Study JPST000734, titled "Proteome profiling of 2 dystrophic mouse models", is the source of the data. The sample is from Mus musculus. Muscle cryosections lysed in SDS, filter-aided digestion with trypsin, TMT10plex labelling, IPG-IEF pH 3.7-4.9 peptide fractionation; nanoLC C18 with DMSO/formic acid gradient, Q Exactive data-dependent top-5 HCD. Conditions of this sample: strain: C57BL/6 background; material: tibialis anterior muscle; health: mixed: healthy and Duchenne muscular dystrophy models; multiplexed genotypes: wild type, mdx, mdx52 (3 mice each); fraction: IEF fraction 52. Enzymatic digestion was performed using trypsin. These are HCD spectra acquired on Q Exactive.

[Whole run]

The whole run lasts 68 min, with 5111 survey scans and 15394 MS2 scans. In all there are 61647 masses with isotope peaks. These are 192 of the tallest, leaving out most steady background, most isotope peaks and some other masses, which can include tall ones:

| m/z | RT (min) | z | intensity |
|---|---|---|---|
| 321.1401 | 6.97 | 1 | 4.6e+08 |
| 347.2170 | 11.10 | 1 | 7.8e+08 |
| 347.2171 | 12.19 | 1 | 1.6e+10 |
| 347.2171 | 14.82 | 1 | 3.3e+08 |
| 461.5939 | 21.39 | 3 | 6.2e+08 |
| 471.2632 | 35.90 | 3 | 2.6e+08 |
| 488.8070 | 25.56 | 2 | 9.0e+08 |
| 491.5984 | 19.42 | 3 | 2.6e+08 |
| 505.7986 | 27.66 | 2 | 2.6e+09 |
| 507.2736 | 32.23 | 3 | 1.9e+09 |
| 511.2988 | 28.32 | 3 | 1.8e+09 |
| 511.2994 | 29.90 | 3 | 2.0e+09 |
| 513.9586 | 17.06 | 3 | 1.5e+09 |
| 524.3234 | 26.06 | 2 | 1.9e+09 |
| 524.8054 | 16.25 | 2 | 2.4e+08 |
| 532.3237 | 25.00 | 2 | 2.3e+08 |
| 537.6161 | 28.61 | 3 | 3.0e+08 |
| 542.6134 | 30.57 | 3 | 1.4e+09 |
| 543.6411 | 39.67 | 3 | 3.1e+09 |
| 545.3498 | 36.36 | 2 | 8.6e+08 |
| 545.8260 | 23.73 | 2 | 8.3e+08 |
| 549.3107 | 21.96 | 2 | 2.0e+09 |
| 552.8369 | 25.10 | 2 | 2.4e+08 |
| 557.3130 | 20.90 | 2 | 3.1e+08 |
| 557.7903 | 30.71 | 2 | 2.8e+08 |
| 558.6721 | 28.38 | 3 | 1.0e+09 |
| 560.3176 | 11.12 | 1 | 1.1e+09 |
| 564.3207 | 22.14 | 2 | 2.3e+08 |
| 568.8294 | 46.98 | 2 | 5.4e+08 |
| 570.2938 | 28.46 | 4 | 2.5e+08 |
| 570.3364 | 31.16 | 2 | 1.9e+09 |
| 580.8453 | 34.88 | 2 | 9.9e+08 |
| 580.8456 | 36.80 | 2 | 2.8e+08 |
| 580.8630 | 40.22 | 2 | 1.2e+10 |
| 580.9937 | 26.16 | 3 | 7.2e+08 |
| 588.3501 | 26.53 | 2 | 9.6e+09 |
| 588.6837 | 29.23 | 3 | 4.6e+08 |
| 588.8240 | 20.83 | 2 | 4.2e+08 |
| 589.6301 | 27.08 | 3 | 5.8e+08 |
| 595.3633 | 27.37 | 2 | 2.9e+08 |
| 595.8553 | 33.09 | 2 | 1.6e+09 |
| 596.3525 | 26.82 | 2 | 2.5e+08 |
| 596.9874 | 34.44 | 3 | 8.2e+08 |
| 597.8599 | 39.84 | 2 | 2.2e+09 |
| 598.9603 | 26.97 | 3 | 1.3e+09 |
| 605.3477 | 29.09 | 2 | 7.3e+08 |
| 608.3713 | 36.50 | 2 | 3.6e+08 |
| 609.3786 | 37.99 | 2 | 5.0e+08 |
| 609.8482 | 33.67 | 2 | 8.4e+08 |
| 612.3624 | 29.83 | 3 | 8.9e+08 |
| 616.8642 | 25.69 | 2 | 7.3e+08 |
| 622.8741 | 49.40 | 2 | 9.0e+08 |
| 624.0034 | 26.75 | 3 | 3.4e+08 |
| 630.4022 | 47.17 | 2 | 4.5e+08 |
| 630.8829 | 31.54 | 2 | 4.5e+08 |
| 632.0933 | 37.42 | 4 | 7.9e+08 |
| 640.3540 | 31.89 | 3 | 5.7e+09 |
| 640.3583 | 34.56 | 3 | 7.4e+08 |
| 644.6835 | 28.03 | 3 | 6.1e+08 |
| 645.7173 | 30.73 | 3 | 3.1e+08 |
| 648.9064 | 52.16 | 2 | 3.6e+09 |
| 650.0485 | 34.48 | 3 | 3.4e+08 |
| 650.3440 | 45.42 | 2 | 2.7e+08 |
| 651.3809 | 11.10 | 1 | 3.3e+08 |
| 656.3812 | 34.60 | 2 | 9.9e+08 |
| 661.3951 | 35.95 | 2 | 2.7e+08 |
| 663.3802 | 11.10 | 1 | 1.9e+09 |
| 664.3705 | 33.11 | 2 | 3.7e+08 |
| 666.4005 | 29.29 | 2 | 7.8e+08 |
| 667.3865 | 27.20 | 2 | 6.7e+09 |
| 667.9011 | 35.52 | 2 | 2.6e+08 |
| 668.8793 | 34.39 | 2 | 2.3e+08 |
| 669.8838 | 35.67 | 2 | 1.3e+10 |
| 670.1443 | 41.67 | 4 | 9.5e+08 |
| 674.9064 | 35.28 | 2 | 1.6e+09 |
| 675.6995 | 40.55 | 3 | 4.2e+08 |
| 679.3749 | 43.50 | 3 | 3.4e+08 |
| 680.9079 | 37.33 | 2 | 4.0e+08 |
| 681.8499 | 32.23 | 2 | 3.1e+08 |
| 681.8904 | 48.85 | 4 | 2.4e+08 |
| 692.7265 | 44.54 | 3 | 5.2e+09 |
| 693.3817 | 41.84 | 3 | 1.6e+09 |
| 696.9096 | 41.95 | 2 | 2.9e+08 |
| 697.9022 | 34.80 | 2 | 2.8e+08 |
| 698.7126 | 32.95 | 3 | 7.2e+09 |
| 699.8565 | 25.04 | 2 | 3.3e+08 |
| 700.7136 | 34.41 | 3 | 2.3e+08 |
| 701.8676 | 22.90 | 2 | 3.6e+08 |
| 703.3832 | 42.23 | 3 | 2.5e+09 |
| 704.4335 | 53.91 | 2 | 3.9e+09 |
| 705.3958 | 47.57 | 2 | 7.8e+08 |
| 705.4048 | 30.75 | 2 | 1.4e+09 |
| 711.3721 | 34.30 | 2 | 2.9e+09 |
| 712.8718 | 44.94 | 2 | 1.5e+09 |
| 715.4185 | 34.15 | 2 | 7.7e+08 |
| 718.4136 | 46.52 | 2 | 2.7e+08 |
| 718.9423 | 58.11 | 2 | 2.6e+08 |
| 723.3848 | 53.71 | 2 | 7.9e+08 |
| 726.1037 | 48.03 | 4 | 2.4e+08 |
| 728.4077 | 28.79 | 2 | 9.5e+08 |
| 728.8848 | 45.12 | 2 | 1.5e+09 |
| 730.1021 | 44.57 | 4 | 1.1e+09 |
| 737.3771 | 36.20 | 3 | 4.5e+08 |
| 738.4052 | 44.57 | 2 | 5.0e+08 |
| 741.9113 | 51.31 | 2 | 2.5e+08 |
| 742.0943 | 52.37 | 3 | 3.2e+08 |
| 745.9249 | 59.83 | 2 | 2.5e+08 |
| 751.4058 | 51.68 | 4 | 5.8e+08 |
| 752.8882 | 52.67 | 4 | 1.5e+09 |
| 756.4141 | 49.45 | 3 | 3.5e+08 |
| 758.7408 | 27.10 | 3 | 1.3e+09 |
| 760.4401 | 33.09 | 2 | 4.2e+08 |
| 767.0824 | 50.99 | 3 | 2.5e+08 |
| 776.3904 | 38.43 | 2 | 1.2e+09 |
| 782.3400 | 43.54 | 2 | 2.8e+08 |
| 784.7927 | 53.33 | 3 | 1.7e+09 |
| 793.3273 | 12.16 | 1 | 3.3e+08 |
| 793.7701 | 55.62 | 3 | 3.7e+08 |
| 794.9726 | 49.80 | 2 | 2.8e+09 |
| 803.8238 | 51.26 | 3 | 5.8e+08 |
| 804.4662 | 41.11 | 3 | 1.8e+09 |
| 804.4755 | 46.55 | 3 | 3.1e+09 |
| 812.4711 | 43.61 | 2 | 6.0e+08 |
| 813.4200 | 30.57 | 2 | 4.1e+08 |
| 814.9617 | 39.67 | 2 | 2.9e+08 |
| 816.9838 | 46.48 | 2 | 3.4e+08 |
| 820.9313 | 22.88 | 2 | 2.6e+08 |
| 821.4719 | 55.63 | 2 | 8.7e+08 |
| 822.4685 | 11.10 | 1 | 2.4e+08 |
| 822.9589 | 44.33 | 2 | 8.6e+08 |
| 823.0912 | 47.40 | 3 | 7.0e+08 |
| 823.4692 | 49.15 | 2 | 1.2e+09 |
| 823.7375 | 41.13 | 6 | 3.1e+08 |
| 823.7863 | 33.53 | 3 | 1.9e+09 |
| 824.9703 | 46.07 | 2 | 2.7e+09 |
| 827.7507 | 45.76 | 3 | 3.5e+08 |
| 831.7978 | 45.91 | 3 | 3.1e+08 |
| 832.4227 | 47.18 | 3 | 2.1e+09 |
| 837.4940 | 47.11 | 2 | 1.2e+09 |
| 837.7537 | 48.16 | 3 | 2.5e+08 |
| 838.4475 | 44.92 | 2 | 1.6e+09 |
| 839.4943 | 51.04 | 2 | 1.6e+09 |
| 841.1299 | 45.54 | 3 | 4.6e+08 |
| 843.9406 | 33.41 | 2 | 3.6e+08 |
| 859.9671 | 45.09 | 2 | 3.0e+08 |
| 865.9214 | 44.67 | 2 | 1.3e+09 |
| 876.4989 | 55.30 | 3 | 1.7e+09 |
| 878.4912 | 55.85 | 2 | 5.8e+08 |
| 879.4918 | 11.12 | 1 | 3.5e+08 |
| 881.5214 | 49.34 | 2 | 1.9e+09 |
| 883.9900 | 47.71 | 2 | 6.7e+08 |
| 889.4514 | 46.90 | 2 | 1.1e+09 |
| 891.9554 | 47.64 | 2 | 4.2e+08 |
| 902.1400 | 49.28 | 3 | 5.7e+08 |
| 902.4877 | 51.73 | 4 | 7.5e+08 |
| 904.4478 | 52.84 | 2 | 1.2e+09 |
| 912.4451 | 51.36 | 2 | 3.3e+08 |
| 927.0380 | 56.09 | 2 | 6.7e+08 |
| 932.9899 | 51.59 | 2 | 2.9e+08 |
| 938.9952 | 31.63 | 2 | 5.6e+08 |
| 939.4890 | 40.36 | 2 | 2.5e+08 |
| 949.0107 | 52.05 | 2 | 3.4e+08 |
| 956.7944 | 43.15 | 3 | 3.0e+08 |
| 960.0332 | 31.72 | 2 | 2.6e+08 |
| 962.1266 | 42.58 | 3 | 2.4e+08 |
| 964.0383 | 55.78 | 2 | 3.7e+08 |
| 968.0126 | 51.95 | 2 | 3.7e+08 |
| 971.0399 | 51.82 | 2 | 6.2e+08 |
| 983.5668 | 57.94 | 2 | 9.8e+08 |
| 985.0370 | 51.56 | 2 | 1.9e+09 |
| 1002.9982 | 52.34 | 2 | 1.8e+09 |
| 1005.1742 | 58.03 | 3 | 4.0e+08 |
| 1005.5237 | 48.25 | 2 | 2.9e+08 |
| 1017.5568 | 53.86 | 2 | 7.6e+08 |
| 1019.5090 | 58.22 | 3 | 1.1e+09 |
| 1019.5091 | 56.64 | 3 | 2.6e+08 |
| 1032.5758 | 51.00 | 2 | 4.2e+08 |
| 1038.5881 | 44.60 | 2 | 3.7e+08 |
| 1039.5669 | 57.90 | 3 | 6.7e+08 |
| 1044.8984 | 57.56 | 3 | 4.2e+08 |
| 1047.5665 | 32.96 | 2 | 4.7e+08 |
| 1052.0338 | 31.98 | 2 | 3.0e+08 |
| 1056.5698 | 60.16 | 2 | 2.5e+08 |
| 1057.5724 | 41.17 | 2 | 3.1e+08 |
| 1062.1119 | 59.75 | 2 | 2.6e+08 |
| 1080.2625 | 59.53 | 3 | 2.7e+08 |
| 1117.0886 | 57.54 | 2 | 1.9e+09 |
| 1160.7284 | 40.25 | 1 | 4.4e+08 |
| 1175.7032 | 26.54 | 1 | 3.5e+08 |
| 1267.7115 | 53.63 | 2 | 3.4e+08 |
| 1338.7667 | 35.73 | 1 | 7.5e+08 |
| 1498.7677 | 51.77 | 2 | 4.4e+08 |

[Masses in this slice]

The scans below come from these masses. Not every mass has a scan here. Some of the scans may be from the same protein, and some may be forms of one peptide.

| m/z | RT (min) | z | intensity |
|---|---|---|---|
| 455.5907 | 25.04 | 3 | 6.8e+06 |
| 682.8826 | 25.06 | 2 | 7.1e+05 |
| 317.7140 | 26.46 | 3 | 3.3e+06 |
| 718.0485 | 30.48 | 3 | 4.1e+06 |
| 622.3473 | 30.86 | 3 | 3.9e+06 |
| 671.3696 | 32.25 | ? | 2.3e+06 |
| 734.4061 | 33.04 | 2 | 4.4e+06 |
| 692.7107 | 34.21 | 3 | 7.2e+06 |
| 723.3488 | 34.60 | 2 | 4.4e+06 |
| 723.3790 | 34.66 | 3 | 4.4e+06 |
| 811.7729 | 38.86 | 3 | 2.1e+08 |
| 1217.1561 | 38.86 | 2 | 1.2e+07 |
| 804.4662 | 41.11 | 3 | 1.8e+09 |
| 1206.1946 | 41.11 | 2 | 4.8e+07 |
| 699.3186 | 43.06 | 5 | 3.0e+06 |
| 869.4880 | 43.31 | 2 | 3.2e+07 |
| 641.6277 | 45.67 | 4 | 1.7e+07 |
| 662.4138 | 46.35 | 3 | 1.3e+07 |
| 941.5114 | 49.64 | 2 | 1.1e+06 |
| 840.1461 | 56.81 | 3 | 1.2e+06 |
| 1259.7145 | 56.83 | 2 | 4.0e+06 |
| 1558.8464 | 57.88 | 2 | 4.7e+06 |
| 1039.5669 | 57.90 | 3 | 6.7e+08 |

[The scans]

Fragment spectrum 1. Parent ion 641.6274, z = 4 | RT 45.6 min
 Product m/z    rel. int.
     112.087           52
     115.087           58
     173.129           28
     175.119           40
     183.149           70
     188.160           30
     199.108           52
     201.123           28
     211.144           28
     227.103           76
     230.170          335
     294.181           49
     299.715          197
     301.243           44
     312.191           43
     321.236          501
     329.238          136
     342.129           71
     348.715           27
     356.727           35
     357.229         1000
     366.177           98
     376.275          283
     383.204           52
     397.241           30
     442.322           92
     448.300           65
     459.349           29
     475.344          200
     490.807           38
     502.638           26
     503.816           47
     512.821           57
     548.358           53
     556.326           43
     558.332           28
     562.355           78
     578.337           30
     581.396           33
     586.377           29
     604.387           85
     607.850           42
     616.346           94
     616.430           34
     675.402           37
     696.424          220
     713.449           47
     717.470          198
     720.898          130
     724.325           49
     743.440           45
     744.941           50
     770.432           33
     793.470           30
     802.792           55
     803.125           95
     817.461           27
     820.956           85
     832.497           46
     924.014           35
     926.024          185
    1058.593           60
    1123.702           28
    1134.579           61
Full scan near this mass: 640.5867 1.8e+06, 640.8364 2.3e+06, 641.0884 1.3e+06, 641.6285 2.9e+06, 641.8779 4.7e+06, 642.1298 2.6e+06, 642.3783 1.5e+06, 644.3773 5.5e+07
Peptide matches:
#1 [TMT6plex]-VIRDPITVPERPEDLEVK[TMT6plex], probability 0.99
Source protein: Titin (Ttn, A2ASS6)
Annotated peaks: {"112.087": "imm(R-NH3)", "173.129": "internal-TV-CO", "183.149": "internal-PI-CO", "199.108": "internal-PE-CO", "201.123": "internal-TV", "211.144": "internal-PI", "227.103": "internal-PE", "230.170": "cleaved tag", "294.181": "y3-NH3²⁺", "299.715": "b3²⁺", "301.243": "a1", "312.191": "internal-PIT", "329.238": "b1", "342.129": "internal-PED", "348.715": "b4-NH3²⁺", "357.229": "b4²⁺", "376.275": "y1", "383.204": "internal-PER", "397.241": "b5-NH3²⁺", "442.322": "b2", "475.344": "y2", "502.638": "b11³⁺", "503.816": "b7-H2O²⁺", "512.821": "b7²⁺", "562.355": "b8²⁺", "581.396": "b3-NH3", "586.377": "y3-H2O", "604.387": "y3", "607.850": "y8²⁺", "616.346": "b14³⁺", "675.402": "b10²⁺", "696.424": "b4-NH3", "713.449": "b4", "717.470": "y4", "720.898": "y10²⁺", "724.325": "internal-PERPED", "744.941": "b11-NH3²⁺", "770.432": "y11²⁺", "793.470": "b5-NH3", "820.956": "y12²⁺", "832.497": "y5", "924.014": "b14²⁺", "926.024": "y14²⁺", "1058.593": "y7", "1123.702": "b8"}

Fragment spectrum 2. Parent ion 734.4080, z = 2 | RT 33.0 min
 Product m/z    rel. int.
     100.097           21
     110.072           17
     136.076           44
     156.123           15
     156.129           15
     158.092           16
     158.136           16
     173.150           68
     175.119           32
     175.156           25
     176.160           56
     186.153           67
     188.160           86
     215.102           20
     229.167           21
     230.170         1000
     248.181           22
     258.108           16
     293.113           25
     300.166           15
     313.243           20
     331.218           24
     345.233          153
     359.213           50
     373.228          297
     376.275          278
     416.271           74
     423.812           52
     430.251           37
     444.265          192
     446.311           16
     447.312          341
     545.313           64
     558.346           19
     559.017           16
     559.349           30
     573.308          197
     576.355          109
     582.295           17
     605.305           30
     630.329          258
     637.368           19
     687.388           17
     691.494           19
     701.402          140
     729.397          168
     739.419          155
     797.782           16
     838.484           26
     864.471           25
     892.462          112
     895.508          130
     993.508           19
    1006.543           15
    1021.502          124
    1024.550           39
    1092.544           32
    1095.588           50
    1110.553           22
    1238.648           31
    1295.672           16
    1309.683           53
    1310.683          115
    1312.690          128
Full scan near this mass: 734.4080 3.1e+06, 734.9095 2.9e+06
Peptide matches:
#1 [TMT6plex]-E[Methyl]AEGVYEAK[TMT6plex], probability 0.90
Source protein: Titin (Ttn, A2ASS6)
Annotated peaks: {"136.076": "imm(Y)", "230.170": "cleaved tag", "258.108": "internal-AEG", "293.113": "internal-YE", "345.233": "a1", "373.228": "b1", "376.275": "y1", "416.271": "a2", "444.265": "b2", "447.312": "y2", "545.313": "a3", "558.346": "y3-H2O", "573.308": "b3", "576.355": "y3", "630.329": "b4", "701.402": "a5", "729.397": "b5", "739.419": "y4", "838.484": "y5", "864.471": "a6", "892.462": "b6", "895.508": "y6", "993.508": "a7", "1006.543": "y7-H2O", "1021.502": "b7", "1024.550": "y7", "1092.544": "b8", "1095.588": "y8"}

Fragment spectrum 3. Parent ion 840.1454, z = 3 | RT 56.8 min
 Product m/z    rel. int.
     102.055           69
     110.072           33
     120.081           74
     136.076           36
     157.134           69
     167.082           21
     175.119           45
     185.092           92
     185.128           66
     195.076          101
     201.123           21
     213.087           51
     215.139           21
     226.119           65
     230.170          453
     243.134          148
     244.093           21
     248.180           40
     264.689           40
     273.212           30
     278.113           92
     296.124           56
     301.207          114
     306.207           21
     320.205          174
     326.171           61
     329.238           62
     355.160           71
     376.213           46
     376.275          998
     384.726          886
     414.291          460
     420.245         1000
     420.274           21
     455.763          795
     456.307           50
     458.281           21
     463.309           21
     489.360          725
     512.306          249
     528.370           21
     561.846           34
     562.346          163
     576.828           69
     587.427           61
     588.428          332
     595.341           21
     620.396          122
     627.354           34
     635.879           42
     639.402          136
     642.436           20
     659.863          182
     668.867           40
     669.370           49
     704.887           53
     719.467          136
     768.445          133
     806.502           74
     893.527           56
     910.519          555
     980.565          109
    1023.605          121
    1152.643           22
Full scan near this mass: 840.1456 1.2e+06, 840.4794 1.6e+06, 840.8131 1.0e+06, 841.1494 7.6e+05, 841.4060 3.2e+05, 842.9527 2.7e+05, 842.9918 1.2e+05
Peptide matches:
#1 [TMT6plex]-ALPQEAAIETTAISSSMVIK[TMT6plex], probability 0.99
Source protein: Titin (Ttn, A2ASS6)
Annotated peaks: {"102.055": "imm(E)", "230.170": "cleaved tag", "273.212": "a1", "301.207": "b1", "355.160": "internal-PQE", "376.275": "y1", "414.291": "b2", "489.360": "y2", "588.428": "y3", "639.402": "b4", "719.467": "y4", "768.445": "b5", "806.502": "y5", "893.527": "y6", "910.519": "b7", "980.565": "y7", "1023.605": "b8", "1152.643": "b9"}

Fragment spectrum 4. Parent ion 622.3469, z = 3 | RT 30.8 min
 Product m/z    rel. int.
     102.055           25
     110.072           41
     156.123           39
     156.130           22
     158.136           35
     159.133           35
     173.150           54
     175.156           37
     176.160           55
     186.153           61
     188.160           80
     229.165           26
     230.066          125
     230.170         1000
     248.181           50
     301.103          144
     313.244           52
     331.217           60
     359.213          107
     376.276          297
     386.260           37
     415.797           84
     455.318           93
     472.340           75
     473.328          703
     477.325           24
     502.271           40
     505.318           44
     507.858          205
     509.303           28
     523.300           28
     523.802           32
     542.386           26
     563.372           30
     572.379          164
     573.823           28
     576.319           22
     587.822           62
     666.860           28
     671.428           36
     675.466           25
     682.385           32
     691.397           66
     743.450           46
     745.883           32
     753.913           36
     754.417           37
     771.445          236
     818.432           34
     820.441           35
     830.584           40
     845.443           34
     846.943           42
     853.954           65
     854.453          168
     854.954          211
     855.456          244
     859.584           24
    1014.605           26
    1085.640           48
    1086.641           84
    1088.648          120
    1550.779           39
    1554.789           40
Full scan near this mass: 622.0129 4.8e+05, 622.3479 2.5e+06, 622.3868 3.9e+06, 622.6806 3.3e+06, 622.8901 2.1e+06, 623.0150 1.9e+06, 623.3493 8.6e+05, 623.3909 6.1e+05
Peptide matches:
#1 [TMT6plex]-EE[Methyl]GK[TMT6plex]EEWEK[TMT6plex], probability 0.40
Source protein: Titin (Ttn, A2ASS6), if the peptide is right
Annotated peaks: {"102.055": "imm(E)", "230.170": "cleaved tag", "331.217": "a1", "359.213": "b1", "376.276": "y1", "502.271": "b2", "505.318": "y2", "523.300": "b5²⁺", "523.802": "b5²⁺ 13C", "587.822": "b6²⁺", "682.385": "y7²⁺", "691.397": "y3", "753.913": "y8²⁺", "754.417": "y8²⁺ 13C", "820.441": "y4"}

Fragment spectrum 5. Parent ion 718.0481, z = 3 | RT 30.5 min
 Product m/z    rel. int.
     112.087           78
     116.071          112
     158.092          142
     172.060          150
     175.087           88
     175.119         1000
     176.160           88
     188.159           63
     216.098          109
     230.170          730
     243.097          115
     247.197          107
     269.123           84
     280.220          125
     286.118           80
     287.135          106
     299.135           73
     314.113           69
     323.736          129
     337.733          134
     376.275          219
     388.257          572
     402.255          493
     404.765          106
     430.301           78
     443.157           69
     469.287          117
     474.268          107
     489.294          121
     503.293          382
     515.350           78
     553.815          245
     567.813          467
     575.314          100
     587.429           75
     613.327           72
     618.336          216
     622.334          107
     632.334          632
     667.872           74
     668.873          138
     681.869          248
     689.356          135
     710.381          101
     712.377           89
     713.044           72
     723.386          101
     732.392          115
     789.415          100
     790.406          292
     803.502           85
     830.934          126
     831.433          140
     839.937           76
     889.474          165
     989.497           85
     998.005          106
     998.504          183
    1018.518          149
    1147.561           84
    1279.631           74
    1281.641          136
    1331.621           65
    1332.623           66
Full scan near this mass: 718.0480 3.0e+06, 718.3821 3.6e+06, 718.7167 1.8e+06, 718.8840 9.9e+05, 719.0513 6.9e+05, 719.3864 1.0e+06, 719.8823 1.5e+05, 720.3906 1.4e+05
Peptide matches:
#1 [TMT6plex]-K[TMT6plex]SEW[Oxidation]EEVTNTAVER, probability 0.90
Source protein: Titin (Ttn, A2ASS6)
Annotated peaks: {"112.087": "imm(R-NH3)", "158.092": "y1-NH3", "175.119": "y1", "216.098": "internal-TN", "230.170": "cleaved tag", "287.135": "y2-NH3", "337.733": "b2²⁺", "402.255": "b3²⁺", "474.268": "y4", "503.293": "b4²⁺", "567.813": "b5²⁺", "575.314": "y5", "587.429": "b1", "632.334": "b6²⁺", "681.869": "b7²⁺", "689.356": "y6", "712.377": "p-NH3³⁺", "723.386": "b8-H2O²⁺", "732.392": "b8²⁺", "789.415": "b9²⁺", "790.406": "y7", "803.502": "b3", "830.934": "b10-H2O²⁺", "831.433": "b10-H2O²⁺ 13C", "839.937": "b10²⁺", "889.474": "y8", "1018.518": "y9", "1147.561": "y10", "1331.621": "y11-H2O", "1332.623": "y11-H2O 13C"}

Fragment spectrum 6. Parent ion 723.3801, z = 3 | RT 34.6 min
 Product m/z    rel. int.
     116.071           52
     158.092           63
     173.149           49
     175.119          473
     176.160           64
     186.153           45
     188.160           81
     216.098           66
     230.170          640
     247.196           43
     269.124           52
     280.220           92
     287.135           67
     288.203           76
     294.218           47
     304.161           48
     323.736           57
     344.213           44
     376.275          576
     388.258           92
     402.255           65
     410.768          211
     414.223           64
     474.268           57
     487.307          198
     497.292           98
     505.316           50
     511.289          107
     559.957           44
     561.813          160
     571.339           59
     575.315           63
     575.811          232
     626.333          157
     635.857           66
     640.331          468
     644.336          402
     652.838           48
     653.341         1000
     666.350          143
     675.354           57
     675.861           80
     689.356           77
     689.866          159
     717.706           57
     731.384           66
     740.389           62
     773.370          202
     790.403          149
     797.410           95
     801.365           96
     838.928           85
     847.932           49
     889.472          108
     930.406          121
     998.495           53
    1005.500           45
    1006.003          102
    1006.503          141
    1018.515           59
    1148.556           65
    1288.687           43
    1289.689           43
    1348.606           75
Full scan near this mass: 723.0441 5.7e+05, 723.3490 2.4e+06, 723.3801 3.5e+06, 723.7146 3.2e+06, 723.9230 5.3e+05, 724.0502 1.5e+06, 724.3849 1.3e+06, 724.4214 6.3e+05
Against scan 5, this peptide measures about 16.00 Da heavier. Recurring here: scan 5's b3²⁺, y1, y4, y5, y6, y7, y8 and y9. Shifted by that mass, divided by the ion's charge: scan 5's b4²⁺ to 511.289, b5²⁺ to 575.811, b6²⁺ to 640.331, b7²⁺ to 689.866, b8²⁺ to 740.389.
Peptide matches:
#1 [TMT6plex]-K[TMT6plex]SEW[Dioxidation]EEVTNTAVER, probability 0.90
Source protein: Titin (Ttn, A2ASS6)
Annotated peaks: {"158.092": "y1-NH3", "175.119": "y1", "230.170": "cleaved tag", "287.135": "y2-NH3", "294.218": "b1²⁺", "304.161": "y2", "402.255": "b3²⁺", "474.268": "y4", "511.289": "b4²⁺", "575.315": "y5", "575.811": "b5²⁺", "640.331": "b6²⁺", "689.356": "y6", "689.866": "b7²⁺", "717.706": "p-NH3³⁺", "731.384": "b8-H2O²⁺", "740.389": "b8²⁺", "790.403": "y7", "797.410": "b9²⁺", "838.928": "b10-H2O²⁺", "847.932": "b10²⁺", "889.472": "y8", "1018.515": "y9", "1348.606": "y11-NH3"}

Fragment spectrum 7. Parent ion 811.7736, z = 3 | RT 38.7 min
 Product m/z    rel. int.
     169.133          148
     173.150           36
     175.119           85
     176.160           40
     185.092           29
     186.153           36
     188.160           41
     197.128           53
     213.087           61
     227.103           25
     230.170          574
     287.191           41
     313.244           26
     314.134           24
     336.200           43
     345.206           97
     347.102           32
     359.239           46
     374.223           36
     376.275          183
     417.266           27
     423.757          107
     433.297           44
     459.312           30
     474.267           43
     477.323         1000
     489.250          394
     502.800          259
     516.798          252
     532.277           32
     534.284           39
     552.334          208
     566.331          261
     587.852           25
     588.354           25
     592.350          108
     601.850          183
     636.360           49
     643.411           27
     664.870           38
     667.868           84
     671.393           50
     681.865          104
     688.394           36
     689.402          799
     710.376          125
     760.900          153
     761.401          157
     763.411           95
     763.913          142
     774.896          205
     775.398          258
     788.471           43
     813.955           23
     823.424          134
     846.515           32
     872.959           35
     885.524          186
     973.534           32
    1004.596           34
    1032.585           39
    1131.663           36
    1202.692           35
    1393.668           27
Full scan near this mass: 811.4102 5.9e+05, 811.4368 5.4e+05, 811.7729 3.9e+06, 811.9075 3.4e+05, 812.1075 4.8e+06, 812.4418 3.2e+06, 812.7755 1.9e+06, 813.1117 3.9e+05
Peptide matches:
#1 [TMT6plex]-GSDK[TMT6plex]WVAC[Carbamidomethyl]GEPVPDTK[TMT6plex], probability 0.99
Source protein: Titin (Ttn, A2ASS6)
Annotated peaks: {"169.133": "internal-PV-CO", "185.092": "internal-PD-CO", "197.128": "internal-PV", "213.087": "internal-PD", "227.103": "internal-EP", "230.170": "cleaved tag", "287.191": "b1", "314.134": "internal-PDT", "336.200": "y4-H2O²⁺", "345.206": "y4²⁺", "347.102": "internal-C[Carbamidomethyl]GE", "374.223": "b2", "376.275": "y1", "423.757": "b4²⁺", "459.312": "y2-H2O", "477.323": "y2", "489.250": "b3", "516.798": "b5²⁺", "566.331": "b6²⁺", "592.350": "y3", "601.850": "b7²⁺", "643.411": "internal-K[TMT6plex]WV", "671.393": "y4-H2O", "681.865": "b8²⁺", "689.402": "y4", "710.376": "b9²⁺", "774.896": "b10²⁺", "775.398": "b10²⁺ 13C", "788.471": "y5", "823.424": "b11²⁺", "846.515": "b4", "872.959": "b12²⁺", "885.524": "y6", "1004.596": "a5", "1032.585": "b5", "1131.663": "b6", "1202.692": "b7"}

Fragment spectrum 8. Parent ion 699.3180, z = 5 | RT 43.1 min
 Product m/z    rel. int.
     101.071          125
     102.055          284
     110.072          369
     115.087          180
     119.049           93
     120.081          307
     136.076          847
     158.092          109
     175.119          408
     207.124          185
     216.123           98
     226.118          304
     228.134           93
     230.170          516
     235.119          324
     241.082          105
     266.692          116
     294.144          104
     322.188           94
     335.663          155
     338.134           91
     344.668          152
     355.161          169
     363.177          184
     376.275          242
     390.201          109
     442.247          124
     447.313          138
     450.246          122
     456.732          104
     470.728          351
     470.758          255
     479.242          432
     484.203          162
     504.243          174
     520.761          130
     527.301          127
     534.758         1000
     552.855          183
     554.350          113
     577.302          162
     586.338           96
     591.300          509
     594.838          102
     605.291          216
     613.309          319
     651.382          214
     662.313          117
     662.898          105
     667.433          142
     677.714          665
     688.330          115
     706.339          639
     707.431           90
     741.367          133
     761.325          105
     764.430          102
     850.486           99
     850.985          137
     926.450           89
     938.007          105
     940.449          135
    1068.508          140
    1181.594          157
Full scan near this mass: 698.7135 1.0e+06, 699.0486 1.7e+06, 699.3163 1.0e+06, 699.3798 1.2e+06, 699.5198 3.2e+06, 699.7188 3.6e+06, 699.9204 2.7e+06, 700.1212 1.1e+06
Peptide matches:
#1 [TMT6plex]-C[Carbamidomethyl]NTTPHQIPQEEYTATGLEENAQYQFR with a calcium ion in place of two protons (+37.947 Da); the site is not settled, probability 0.90
Source protein: Titin (Ttn, A2ASS6)
Annotated peaks: {"101.071": "imm(Q)", "102.055": "imm(E)", "110.072": "imm(H)", "120.081": "imm(F)", "136.076": "imm(Y)", "158.092": "y1-NH3", "175.119": "y1", "207.124": "internal-PH-CO", "226.118": "internal-PQ", "230.170": "cleaved tag", "235.119": "internal-PH", "322.188": "y2", "355.161": "internal-PQE", "363.177": "internal-PHQ", "390.201": "b1", "450.246": "y3", "470.728": "b6²⁺", "484.203": "internal-PQEE", "504.243": "b2", "534.758": "b7²⁺", "577.302": "a3", "591.300": "b8²⁺", "605.291": "b3", "613.309": "y4", "688.330": "b4-H2O", "706.339": "b4", "741.367": "y5", "926.450": "y7", "940.449": "b6", "1068.508": "b7", "1181.594": "b8"}

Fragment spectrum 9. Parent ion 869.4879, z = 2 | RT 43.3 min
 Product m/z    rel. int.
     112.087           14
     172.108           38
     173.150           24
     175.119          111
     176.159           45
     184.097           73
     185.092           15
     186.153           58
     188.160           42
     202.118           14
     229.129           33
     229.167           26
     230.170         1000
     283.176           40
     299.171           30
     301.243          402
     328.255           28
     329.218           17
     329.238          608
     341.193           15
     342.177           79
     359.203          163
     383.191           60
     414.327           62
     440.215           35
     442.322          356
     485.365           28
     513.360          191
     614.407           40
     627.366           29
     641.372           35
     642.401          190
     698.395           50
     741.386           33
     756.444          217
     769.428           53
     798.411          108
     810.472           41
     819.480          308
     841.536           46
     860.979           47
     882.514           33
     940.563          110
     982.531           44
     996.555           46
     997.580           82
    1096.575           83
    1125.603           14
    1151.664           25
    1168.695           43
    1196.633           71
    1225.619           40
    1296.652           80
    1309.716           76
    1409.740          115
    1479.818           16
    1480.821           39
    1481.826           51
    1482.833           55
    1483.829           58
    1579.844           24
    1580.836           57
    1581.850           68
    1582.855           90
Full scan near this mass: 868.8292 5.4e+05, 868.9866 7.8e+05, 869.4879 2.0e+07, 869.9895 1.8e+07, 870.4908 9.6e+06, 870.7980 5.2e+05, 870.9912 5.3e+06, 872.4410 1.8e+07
Peptide matches:
#1 [TMT6plex]-VLAENLAGPGK[Succinyl]PSR, probability 0.90
Source protein: Titin (Ttn, A2ASS6)
Annotated peaks: {"112.087": "imm(R-NH3)", "175.119": "y1", "185.092": "internal-PS", "230.170": "cleaved tag", "299.171": "internal-NLA", "301.243": "a1", "329.238": "b1", "341.193": "y3-H2O", "342.177": "y3-NH3", "359.203": "y3", "383.191": "internal-PGK[Succinyl]", "414.327": "a2", "440.215": "internal-GPGK[Succinyl]", "442.322": "b2", "485.365": "a3", "513.360": "b3", "614.407": "a4", "642.401": "b4", "741.386": "y6", "756.444": "b5", "798.411": "y7", "860.979": "p-NH3²⁺", "940.563": "b7", "982.531": "y9", "997.580": "b8", "1096.575": "y10", "1151.664": "b10", "1225.619": "y11", "1296.652": "y12", "1409.740": "y13"}

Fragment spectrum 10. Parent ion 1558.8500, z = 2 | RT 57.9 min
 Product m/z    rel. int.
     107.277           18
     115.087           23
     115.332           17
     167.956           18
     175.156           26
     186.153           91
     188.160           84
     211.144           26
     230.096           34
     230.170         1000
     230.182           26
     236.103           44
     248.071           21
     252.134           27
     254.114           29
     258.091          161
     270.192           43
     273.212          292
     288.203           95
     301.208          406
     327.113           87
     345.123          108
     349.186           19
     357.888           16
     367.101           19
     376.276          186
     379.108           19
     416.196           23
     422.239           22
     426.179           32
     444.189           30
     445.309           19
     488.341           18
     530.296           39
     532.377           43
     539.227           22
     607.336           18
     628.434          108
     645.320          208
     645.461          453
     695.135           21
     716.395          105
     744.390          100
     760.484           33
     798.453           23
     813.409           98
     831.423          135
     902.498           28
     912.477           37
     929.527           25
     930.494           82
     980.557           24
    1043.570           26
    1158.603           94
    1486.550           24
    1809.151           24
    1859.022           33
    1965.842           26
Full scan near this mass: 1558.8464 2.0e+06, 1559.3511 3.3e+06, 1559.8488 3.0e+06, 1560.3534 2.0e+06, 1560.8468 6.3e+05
Peptide matches:
#1 [TMT6plex]-APC[Carbamidomethyl]SVSVLDTPGPPINFVFEDIRK[TMT6plex], probability 0.99
Source protein: Titin (Ttn, A2ASS6)
Annotated peaks: {"211.144": "internal-PI", "230.096": "internal-PC[Carbamidomethyl]-CO", "230.170": "cleaved tag", "248.071": "internal-C[Carbamidomethyl]S", "252.134": "internal-PGP", "258.091": "internal-PC[Carbamidomethyl]", "270.192": "internal-IR", "273.212": "a1", "301.208": "b1", "327.113": "internal-PC[Carbamidomethyl]S-H2O", "345.123": "internal-PC[Carbamidomethyl]S", "349.186": "internal-PGPP", "376.276": "y1", "422.239": "internal-PPIN", "444.189": "internal-PC[Carbamidomethyl]SV", "530.296": "a3", "532.377": "y2", "628.434": "y3-NH3", "645.320": "b4", "645.461": "y3", "716.395": "a5", "744.390": "b5", "760.484": "y4", "813.409": "b6-H2O", "831.423": "b6", "902.498": "a7", "912.477": "b7-H2O", "929.527": "y14²⁺", "930.494": "b7", "1043.570": "b8", "1158.603": "b9"}

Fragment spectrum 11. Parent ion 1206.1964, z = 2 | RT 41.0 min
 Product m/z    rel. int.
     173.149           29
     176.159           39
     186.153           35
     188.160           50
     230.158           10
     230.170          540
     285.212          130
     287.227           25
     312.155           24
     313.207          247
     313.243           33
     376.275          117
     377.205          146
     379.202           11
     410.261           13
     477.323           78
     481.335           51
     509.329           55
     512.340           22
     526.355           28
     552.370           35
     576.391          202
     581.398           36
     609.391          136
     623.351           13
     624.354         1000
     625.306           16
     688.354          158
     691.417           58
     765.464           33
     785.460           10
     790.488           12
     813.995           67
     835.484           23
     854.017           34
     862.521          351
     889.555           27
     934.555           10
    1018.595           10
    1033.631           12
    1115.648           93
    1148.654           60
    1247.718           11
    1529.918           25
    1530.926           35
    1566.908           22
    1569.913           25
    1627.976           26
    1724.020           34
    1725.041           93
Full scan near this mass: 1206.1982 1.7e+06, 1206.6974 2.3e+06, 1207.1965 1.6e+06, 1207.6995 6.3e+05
Peptide matches:
#1 [TMT6plex]-M[Oxidation]PVDPPGK[TMT6plex]PEVVDVTK[TMT6plex], probability 0.99
Source protein: Titin (Ttn, A2ASS6)
Annotated peaks: {"230.170": "cleaved tag", "312.155": "internal-PVD", "376.275": "y1", "377.205": "b1", "410.261": "b2-CH4SO", "477.323": "y2", "509.329": "b3-CH4SO", "512.340": "internal-PGK[TMT6plex]", "576.391": "y3", "609.391": "internal-PPGK[TMT6plex]", "624.354": "b4-CH4SO", "688.354": "b4", "691.417": "y4", "765.464": "y10²⁺", "790.488": "y5", "813.995": "y11²⁺", "835.484": "internal-PPGK[TMT6plex]PE", "862.521": "y12²⁺", "889.555": "y6", "1018.595": "y7", "1115.648": "y8", "1529.918": "y10", "1530.926": "y10 13C", "1724.020": "y12"}

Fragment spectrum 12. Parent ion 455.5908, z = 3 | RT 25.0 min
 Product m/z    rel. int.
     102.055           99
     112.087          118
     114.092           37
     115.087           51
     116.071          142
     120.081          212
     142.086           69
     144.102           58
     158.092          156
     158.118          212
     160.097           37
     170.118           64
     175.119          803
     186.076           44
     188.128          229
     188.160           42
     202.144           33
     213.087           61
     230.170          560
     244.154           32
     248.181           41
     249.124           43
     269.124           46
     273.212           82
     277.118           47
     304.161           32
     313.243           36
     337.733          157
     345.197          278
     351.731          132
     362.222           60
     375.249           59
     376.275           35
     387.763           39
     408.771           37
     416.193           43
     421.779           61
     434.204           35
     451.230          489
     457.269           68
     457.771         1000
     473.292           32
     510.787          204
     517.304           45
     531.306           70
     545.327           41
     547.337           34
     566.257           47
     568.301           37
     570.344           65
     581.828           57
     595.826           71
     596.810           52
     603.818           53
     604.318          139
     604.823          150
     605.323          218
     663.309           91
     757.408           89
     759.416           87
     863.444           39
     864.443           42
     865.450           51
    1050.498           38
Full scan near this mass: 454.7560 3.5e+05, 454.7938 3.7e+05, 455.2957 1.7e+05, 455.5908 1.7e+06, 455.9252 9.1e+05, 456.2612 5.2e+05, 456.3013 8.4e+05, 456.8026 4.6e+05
Peptide matches:
#1 [TMT6plex]-DK[TMT6plex]PDFER, probability 0.99
Source protein: Titin (Ttn, A2ASS6)
Annotated peaks: {"102.055": "imm(E)", "112.087": "imm(R-NH3)", "120.081": "imm(F)", "158.092": "y1-NH3", "175.119": "y1", "213.087": "internal-PD", "230.170": "cleaved tag", "249.124": "internal-FE-CO", "277.118": "internal-FE", "304.161": "y2", "345.197": "b1", "351.731": "b2²⁺", "434.204": "y3-NH3", "451.230": "y3", "457.771": "b4²⁺", "510.787": "y6²⁺", "531.306": "b5²⁺", "566.257": "y4", "570.344": "internal-K[TMT6plex]PD", "595.826": "b6²⁺", "663.309": "y5"}

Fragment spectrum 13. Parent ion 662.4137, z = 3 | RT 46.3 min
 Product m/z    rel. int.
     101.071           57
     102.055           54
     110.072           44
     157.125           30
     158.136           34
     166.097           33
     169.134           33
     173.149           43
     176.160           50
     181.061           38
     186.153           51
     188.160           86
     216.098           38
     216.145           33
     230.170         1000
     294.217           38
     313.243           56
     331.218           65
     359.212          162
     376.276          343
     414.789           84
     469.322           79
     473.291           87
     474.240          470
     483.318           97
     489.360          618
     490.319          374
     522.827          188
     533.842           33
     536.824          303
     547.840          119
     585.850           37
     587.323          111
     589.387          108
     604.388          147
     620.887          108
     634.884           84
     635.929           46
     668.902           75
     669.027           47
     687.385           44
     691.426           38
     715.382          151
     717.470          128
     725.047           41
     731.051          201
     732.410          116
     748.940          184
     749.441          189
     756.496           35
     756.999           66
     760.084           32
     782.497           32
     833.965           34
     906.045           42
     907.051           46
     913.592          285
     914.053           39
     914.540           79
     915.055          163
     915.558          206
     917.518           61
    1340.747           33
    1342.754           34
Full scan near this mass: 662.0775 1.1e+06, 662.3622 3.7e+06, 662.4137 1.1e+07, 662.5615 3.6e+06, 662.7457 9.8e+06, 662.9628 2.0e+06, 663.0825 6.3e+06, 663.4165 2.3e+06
Peptide matches:
#1 [TMT6plex]-EDLQK[TMT6plex]PVLDLK[TMT6plex], probability 0.99
Source protein: Titin (Ttn, A2ASS6)
Annotated peaks: {"101.071": "imm(Q)", "102.055": "imm(E)", "230.170": "cleaved tag", "331.218": "a1", "359.212": "b1", "376.276": "y1", "474.240": "b2", "489.360": "y2", "536.824": "b5²⁺", "587.323": "b3", "604.388": "y3", "634.884": "b7²⁺", "635.929": "y7²⁺", "687.385": "a4", "691.426": "b8²⁺", "715.382": "b4", "717.470": "y4", "748.940": "b9²⁺", "749.441": "b9²⁺ 13C", "756.496": "y9²⁺", "913.592": "y6"}

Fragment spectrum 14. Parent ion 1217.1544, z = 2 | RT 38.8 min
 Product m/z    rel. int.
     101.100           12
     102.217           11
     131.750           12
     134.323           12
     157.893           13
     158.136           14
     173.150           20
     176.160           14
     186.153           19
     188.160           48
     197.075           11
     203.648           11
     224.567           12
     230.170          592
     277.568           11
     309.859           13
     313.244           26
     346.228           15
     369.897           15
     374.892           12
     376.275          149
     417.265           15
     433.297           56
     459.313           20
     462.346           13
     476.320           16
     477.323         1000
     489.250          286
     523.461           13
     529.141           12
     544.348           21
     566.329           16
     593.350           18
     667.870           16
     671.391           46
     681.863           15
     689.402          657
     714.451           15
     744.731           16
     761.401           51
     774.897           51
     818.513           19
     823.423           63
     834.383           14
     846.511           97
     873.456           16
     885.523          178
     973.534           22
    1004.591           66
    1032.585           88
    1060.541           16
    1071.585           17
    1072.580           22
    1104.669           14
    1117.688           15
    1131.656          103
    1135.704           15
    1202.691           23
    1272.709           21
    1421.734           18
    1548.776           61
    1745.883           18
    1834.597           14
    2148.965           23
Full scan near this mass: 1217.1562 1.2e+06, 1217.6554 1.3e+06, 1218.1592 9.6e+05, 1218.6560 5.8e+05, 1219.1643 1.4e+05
The same neutral mass as scan 7, in a different charge state and at about the same time. The peaks in common include scan 7's b7, b8²⁺, b10²⁺, b11²⁺, y1, y2, y4 and y6.
Peptide matches:
#1 [TMT6plex]-GSDK[TMT6plex]WVAC[Carbamidomethyl]GEPVPDTK[TMT6plex], probability 0.99
Source protein: Titin (Ttn, A2ASS6)
Annotated peaks: {"230.170": "cleaved tag", "346.228": "a2", "376.275": "y1", "459.313": "y2-H2O", "477.323": "y2", "489.250": "b3", "544.348": "internal-K[TMT6plex]W", "671.391": "y4-H2O", "681.863": "b8²⁺", "689.402": "y4", "714.451": "internal-K[TMT6plex]WVA", "774.897": "b10²⁺", "818.513": "a4", "823.423": "b11²⁺", "846.511": "b4", "885.523": "y6", "1004.591": "a5", "1032.585": "b5", "1071.585": "y8", "1072.580": "y8 13C", "1131.656": "b6", "1202.691": "b7", "1548.776": "b10"}

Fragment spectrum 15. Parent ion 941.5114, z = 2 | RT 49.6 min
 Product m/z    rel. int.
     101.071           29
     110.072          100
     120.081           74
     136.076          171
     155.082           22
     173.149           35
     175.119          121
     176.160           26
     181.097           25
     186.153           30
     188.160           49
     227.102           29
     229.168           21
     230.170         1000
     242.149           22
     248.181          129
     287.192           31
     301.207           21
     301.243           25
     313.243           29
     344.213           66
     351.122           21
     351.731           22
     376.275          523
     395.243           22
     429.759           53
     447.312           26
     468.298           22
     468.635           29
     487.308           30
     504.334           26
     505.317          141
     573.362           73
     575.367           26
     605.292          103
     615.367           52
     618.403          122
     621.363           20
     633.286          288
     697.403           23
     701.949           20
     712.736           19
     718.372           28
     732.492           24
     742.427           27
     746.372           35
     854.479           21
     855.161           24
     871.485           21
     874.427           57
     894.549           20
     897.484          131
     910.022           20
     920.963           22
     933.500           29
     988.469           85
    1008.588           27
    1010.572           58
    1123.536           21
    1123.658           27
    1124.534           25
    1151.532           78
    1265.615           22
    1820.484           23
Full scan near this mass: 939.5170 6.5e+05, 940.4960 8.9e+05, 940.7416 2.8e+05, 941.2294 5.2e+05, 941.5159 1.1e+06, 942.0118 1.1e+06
Peptide matches:
#1 [TMT6plex]-GGC[Carbamidomethyl]EIQNYILEK[TMT6plex], probability 0.99
Source protein: Titin (Ttn, A2ASS6)
Annotated peaks: {"101.071": "imm(Q)", "136.076": "imm(Y)", "230.170": "cleaved tag", "287.192": "b1", "344.213": "b2", "376.275": "y1", "487.308": "y2-H2O", "505.317": "y2", "605.292": "a4", "618.403": "y3", "633.286": "b4", "718.372": "a5", "746.372": "b5", "874.427": "b6", "894.549": "y5", "988.469": "b7", "1008.588": "y6", "1123.536": "a8", "1124.534": "a8 13C", "1151.532": "b8"}

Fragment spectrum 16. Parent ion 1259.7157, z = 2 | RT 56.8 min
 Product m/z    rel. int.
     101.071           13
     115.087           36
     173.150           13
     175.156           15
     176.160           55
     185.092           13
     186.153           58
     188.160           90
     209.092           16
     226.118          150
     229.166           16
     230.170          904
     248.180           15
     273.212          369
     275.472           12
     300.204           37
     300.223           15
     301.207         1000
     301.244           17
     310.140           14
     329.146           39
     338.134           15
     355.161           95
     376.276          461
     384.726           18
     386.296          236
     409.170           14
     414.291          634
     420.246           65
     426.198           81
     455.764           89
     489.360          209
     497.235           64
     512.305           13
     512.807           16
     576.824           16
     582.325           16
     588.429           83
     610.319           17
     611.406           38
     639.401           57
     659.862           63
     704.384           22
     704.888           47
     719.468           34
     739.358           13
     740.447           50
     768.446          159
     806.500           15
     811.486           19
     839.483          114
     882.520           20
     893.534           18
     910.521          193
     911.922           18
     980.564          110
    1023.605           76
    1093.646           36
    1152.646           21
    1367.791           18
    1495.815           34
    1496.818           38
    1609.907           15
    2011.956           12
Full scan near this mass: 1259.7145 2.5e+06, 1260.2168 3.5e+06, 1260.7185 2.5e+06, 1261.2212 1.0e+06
The same neutral mass as scan 3, at another charge and at about the same time. Shared peaks include that scan's b9, y1, y2, y3, y4, y5, y6 and y7.
Peptide matches:
#1 [TMT6plex]-ALPQEAAIETTAISSSMVIK[TMT6plex], probability 0.99
Source protein: Titin (Ttn, A2ASS6)
Annotated peaks: {"101.071": "imm(Q)", "226.118": "internal-PQ", "230.170": "cleaved tag", "273.212": "a1", "301.207": "b1", "329.146": "internal-QEA", "355.161": "internal-PQE", "376.276": "y1", "386.296": "a2", "414.291": "b2", "426.198": "internal-PQEA", "489.360": "y2", "497.235": "internal-PQEAA", "588.429": "y3", "610.319": "internal-PQEAAI", "611.406": "a4", "639.401": "b4", "719.468": "y4", "740.447": "a5", "768.446": "b5", "806.500": "y5", "811.486": "a6", "839.483": "b6", "882.520": "a7", "893.534": "y6", "910.521": "b7", "980.564": "y7", "1023.605": "b8", "1093.646": "y8", "1152.646": "b9", "1495.815": "y12", "1496.818": "y12 13C"}

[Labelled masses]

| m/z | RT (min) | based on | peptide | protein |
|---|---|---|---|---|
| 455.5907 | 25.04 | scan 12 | [TMT6plex]-DK[TMT6plex]PDFER | Ttn |
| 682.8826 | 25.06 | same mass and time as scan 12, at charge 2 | [TMT6plex]-DK[TMT6plex]PDFER | Ttn |
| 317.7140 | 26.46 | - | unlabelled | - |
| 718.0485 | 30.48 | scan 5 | [TMT6plex]-K[TMT6plex]SEW[Oxidation]EEVTNTAVER | Ttn |
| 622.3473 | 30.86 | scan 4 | [TMT6plex]-EE[Methyl]GK[TMT6plex]EEWEK[TMT6plex] (only a guess) | Ttn, if the peptide is right |
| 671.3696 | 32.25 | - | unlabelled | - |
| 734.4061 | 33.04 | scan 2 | [TMT6plex]-E[Methyl]AEGVYEAK[TMT6plex] | Ttn |
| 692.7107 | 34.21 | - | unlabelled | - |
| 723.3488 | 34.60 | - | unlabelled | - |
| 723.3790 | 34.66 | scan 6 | [TMT6plex]-K[TMT6plex]SEW[Dioxidation]EEVTNTAVER | Ttn |
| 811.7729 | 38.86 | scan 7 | [TMT6plex]-GSDK[TMT6plex]WVAC[Carbamidomethyl]GEPVPDTK[TMT6plex] | Ttn |
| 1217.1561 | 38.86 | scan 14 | [TMT6plex]-GSDK[TMT6plex]WVAC[Carbamidomethyl]GEPVPDTK[TMT6plex] | Ttn |
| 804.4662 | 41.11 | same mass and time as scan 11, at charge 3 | [TMT6plex]-M[Oxidation]PVDPPGK[TMT6plex]PEVVDVTK[TMT6plex] | Ttn |
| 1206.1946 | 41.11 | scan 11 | [TMT6plex]-M[Oxidation]PVDPPGK[TMT6plex]PEVVDVTK[TMT6plex] | Ttn |
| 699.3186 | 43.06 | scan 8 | [TMT6plex]-C[Carbamidomethyl]NTTPHQIPQEEYTATGLEENAQYQFR plus a calcium ion in place of two protons (+37.947 Da), site not determined | Ttn |
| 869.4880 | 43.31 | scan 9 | [TMT6plex]-VLAENLAGPGK[Succinyl]PSR | Ttn |
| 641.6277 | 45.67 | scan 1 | [TMT6plex]-VIRDPITVPERPEDLEVK[TMT6plex] | Ttn |
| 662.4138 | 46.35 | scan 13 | [TMT6plex]-EDLQK[TMT6plex]PVLDLK[TMT6plex] | Ttn |
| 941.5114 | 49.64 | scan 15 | [TMT6plex]-GGC[Carbamidomethyl]EIQNYILEK[TMT6plex] | Ttn |
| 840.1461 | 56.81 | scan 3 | [TMT6plex]-ALPQEAAIETTAISSSMVIK[TMT6plex] | Ttn |
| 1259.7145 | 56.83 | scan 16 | [TMT6plex]-ALPQEAAIETTAISSSMVIK[TMT6plex] | Ttn |
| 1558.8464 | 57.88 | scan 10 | [TMT6plex]-APC[Carbamidomethyl]SVSVLDTPGPPINFVFEDIRK[TMT6plex] | Ttn |
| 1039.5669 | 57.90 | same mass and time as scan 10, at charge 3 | [TMT6plex]-APC[Carbamidomethyl]SVSVLDTPGPPINFVFEDIRK[TMT6plex] | Ttn |

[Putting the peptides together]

- Scans 1, 2, 3, 5, 6, 7, 8, 9, 10, 11, 12, 13, 14, 15 and 16: 12 peptides of Titin (Ttn, A2ASS6). These scans cover residues 15419-15434, 15746-15759, 16581-16604, 17126-17132, 17332-17345, 18353-18372, 18498-18515, 19985-19995, 20113-20124, 20675-20683, 20977-20992 and 21028-21054 of its 35213 residues. Scan 4 may belong here too.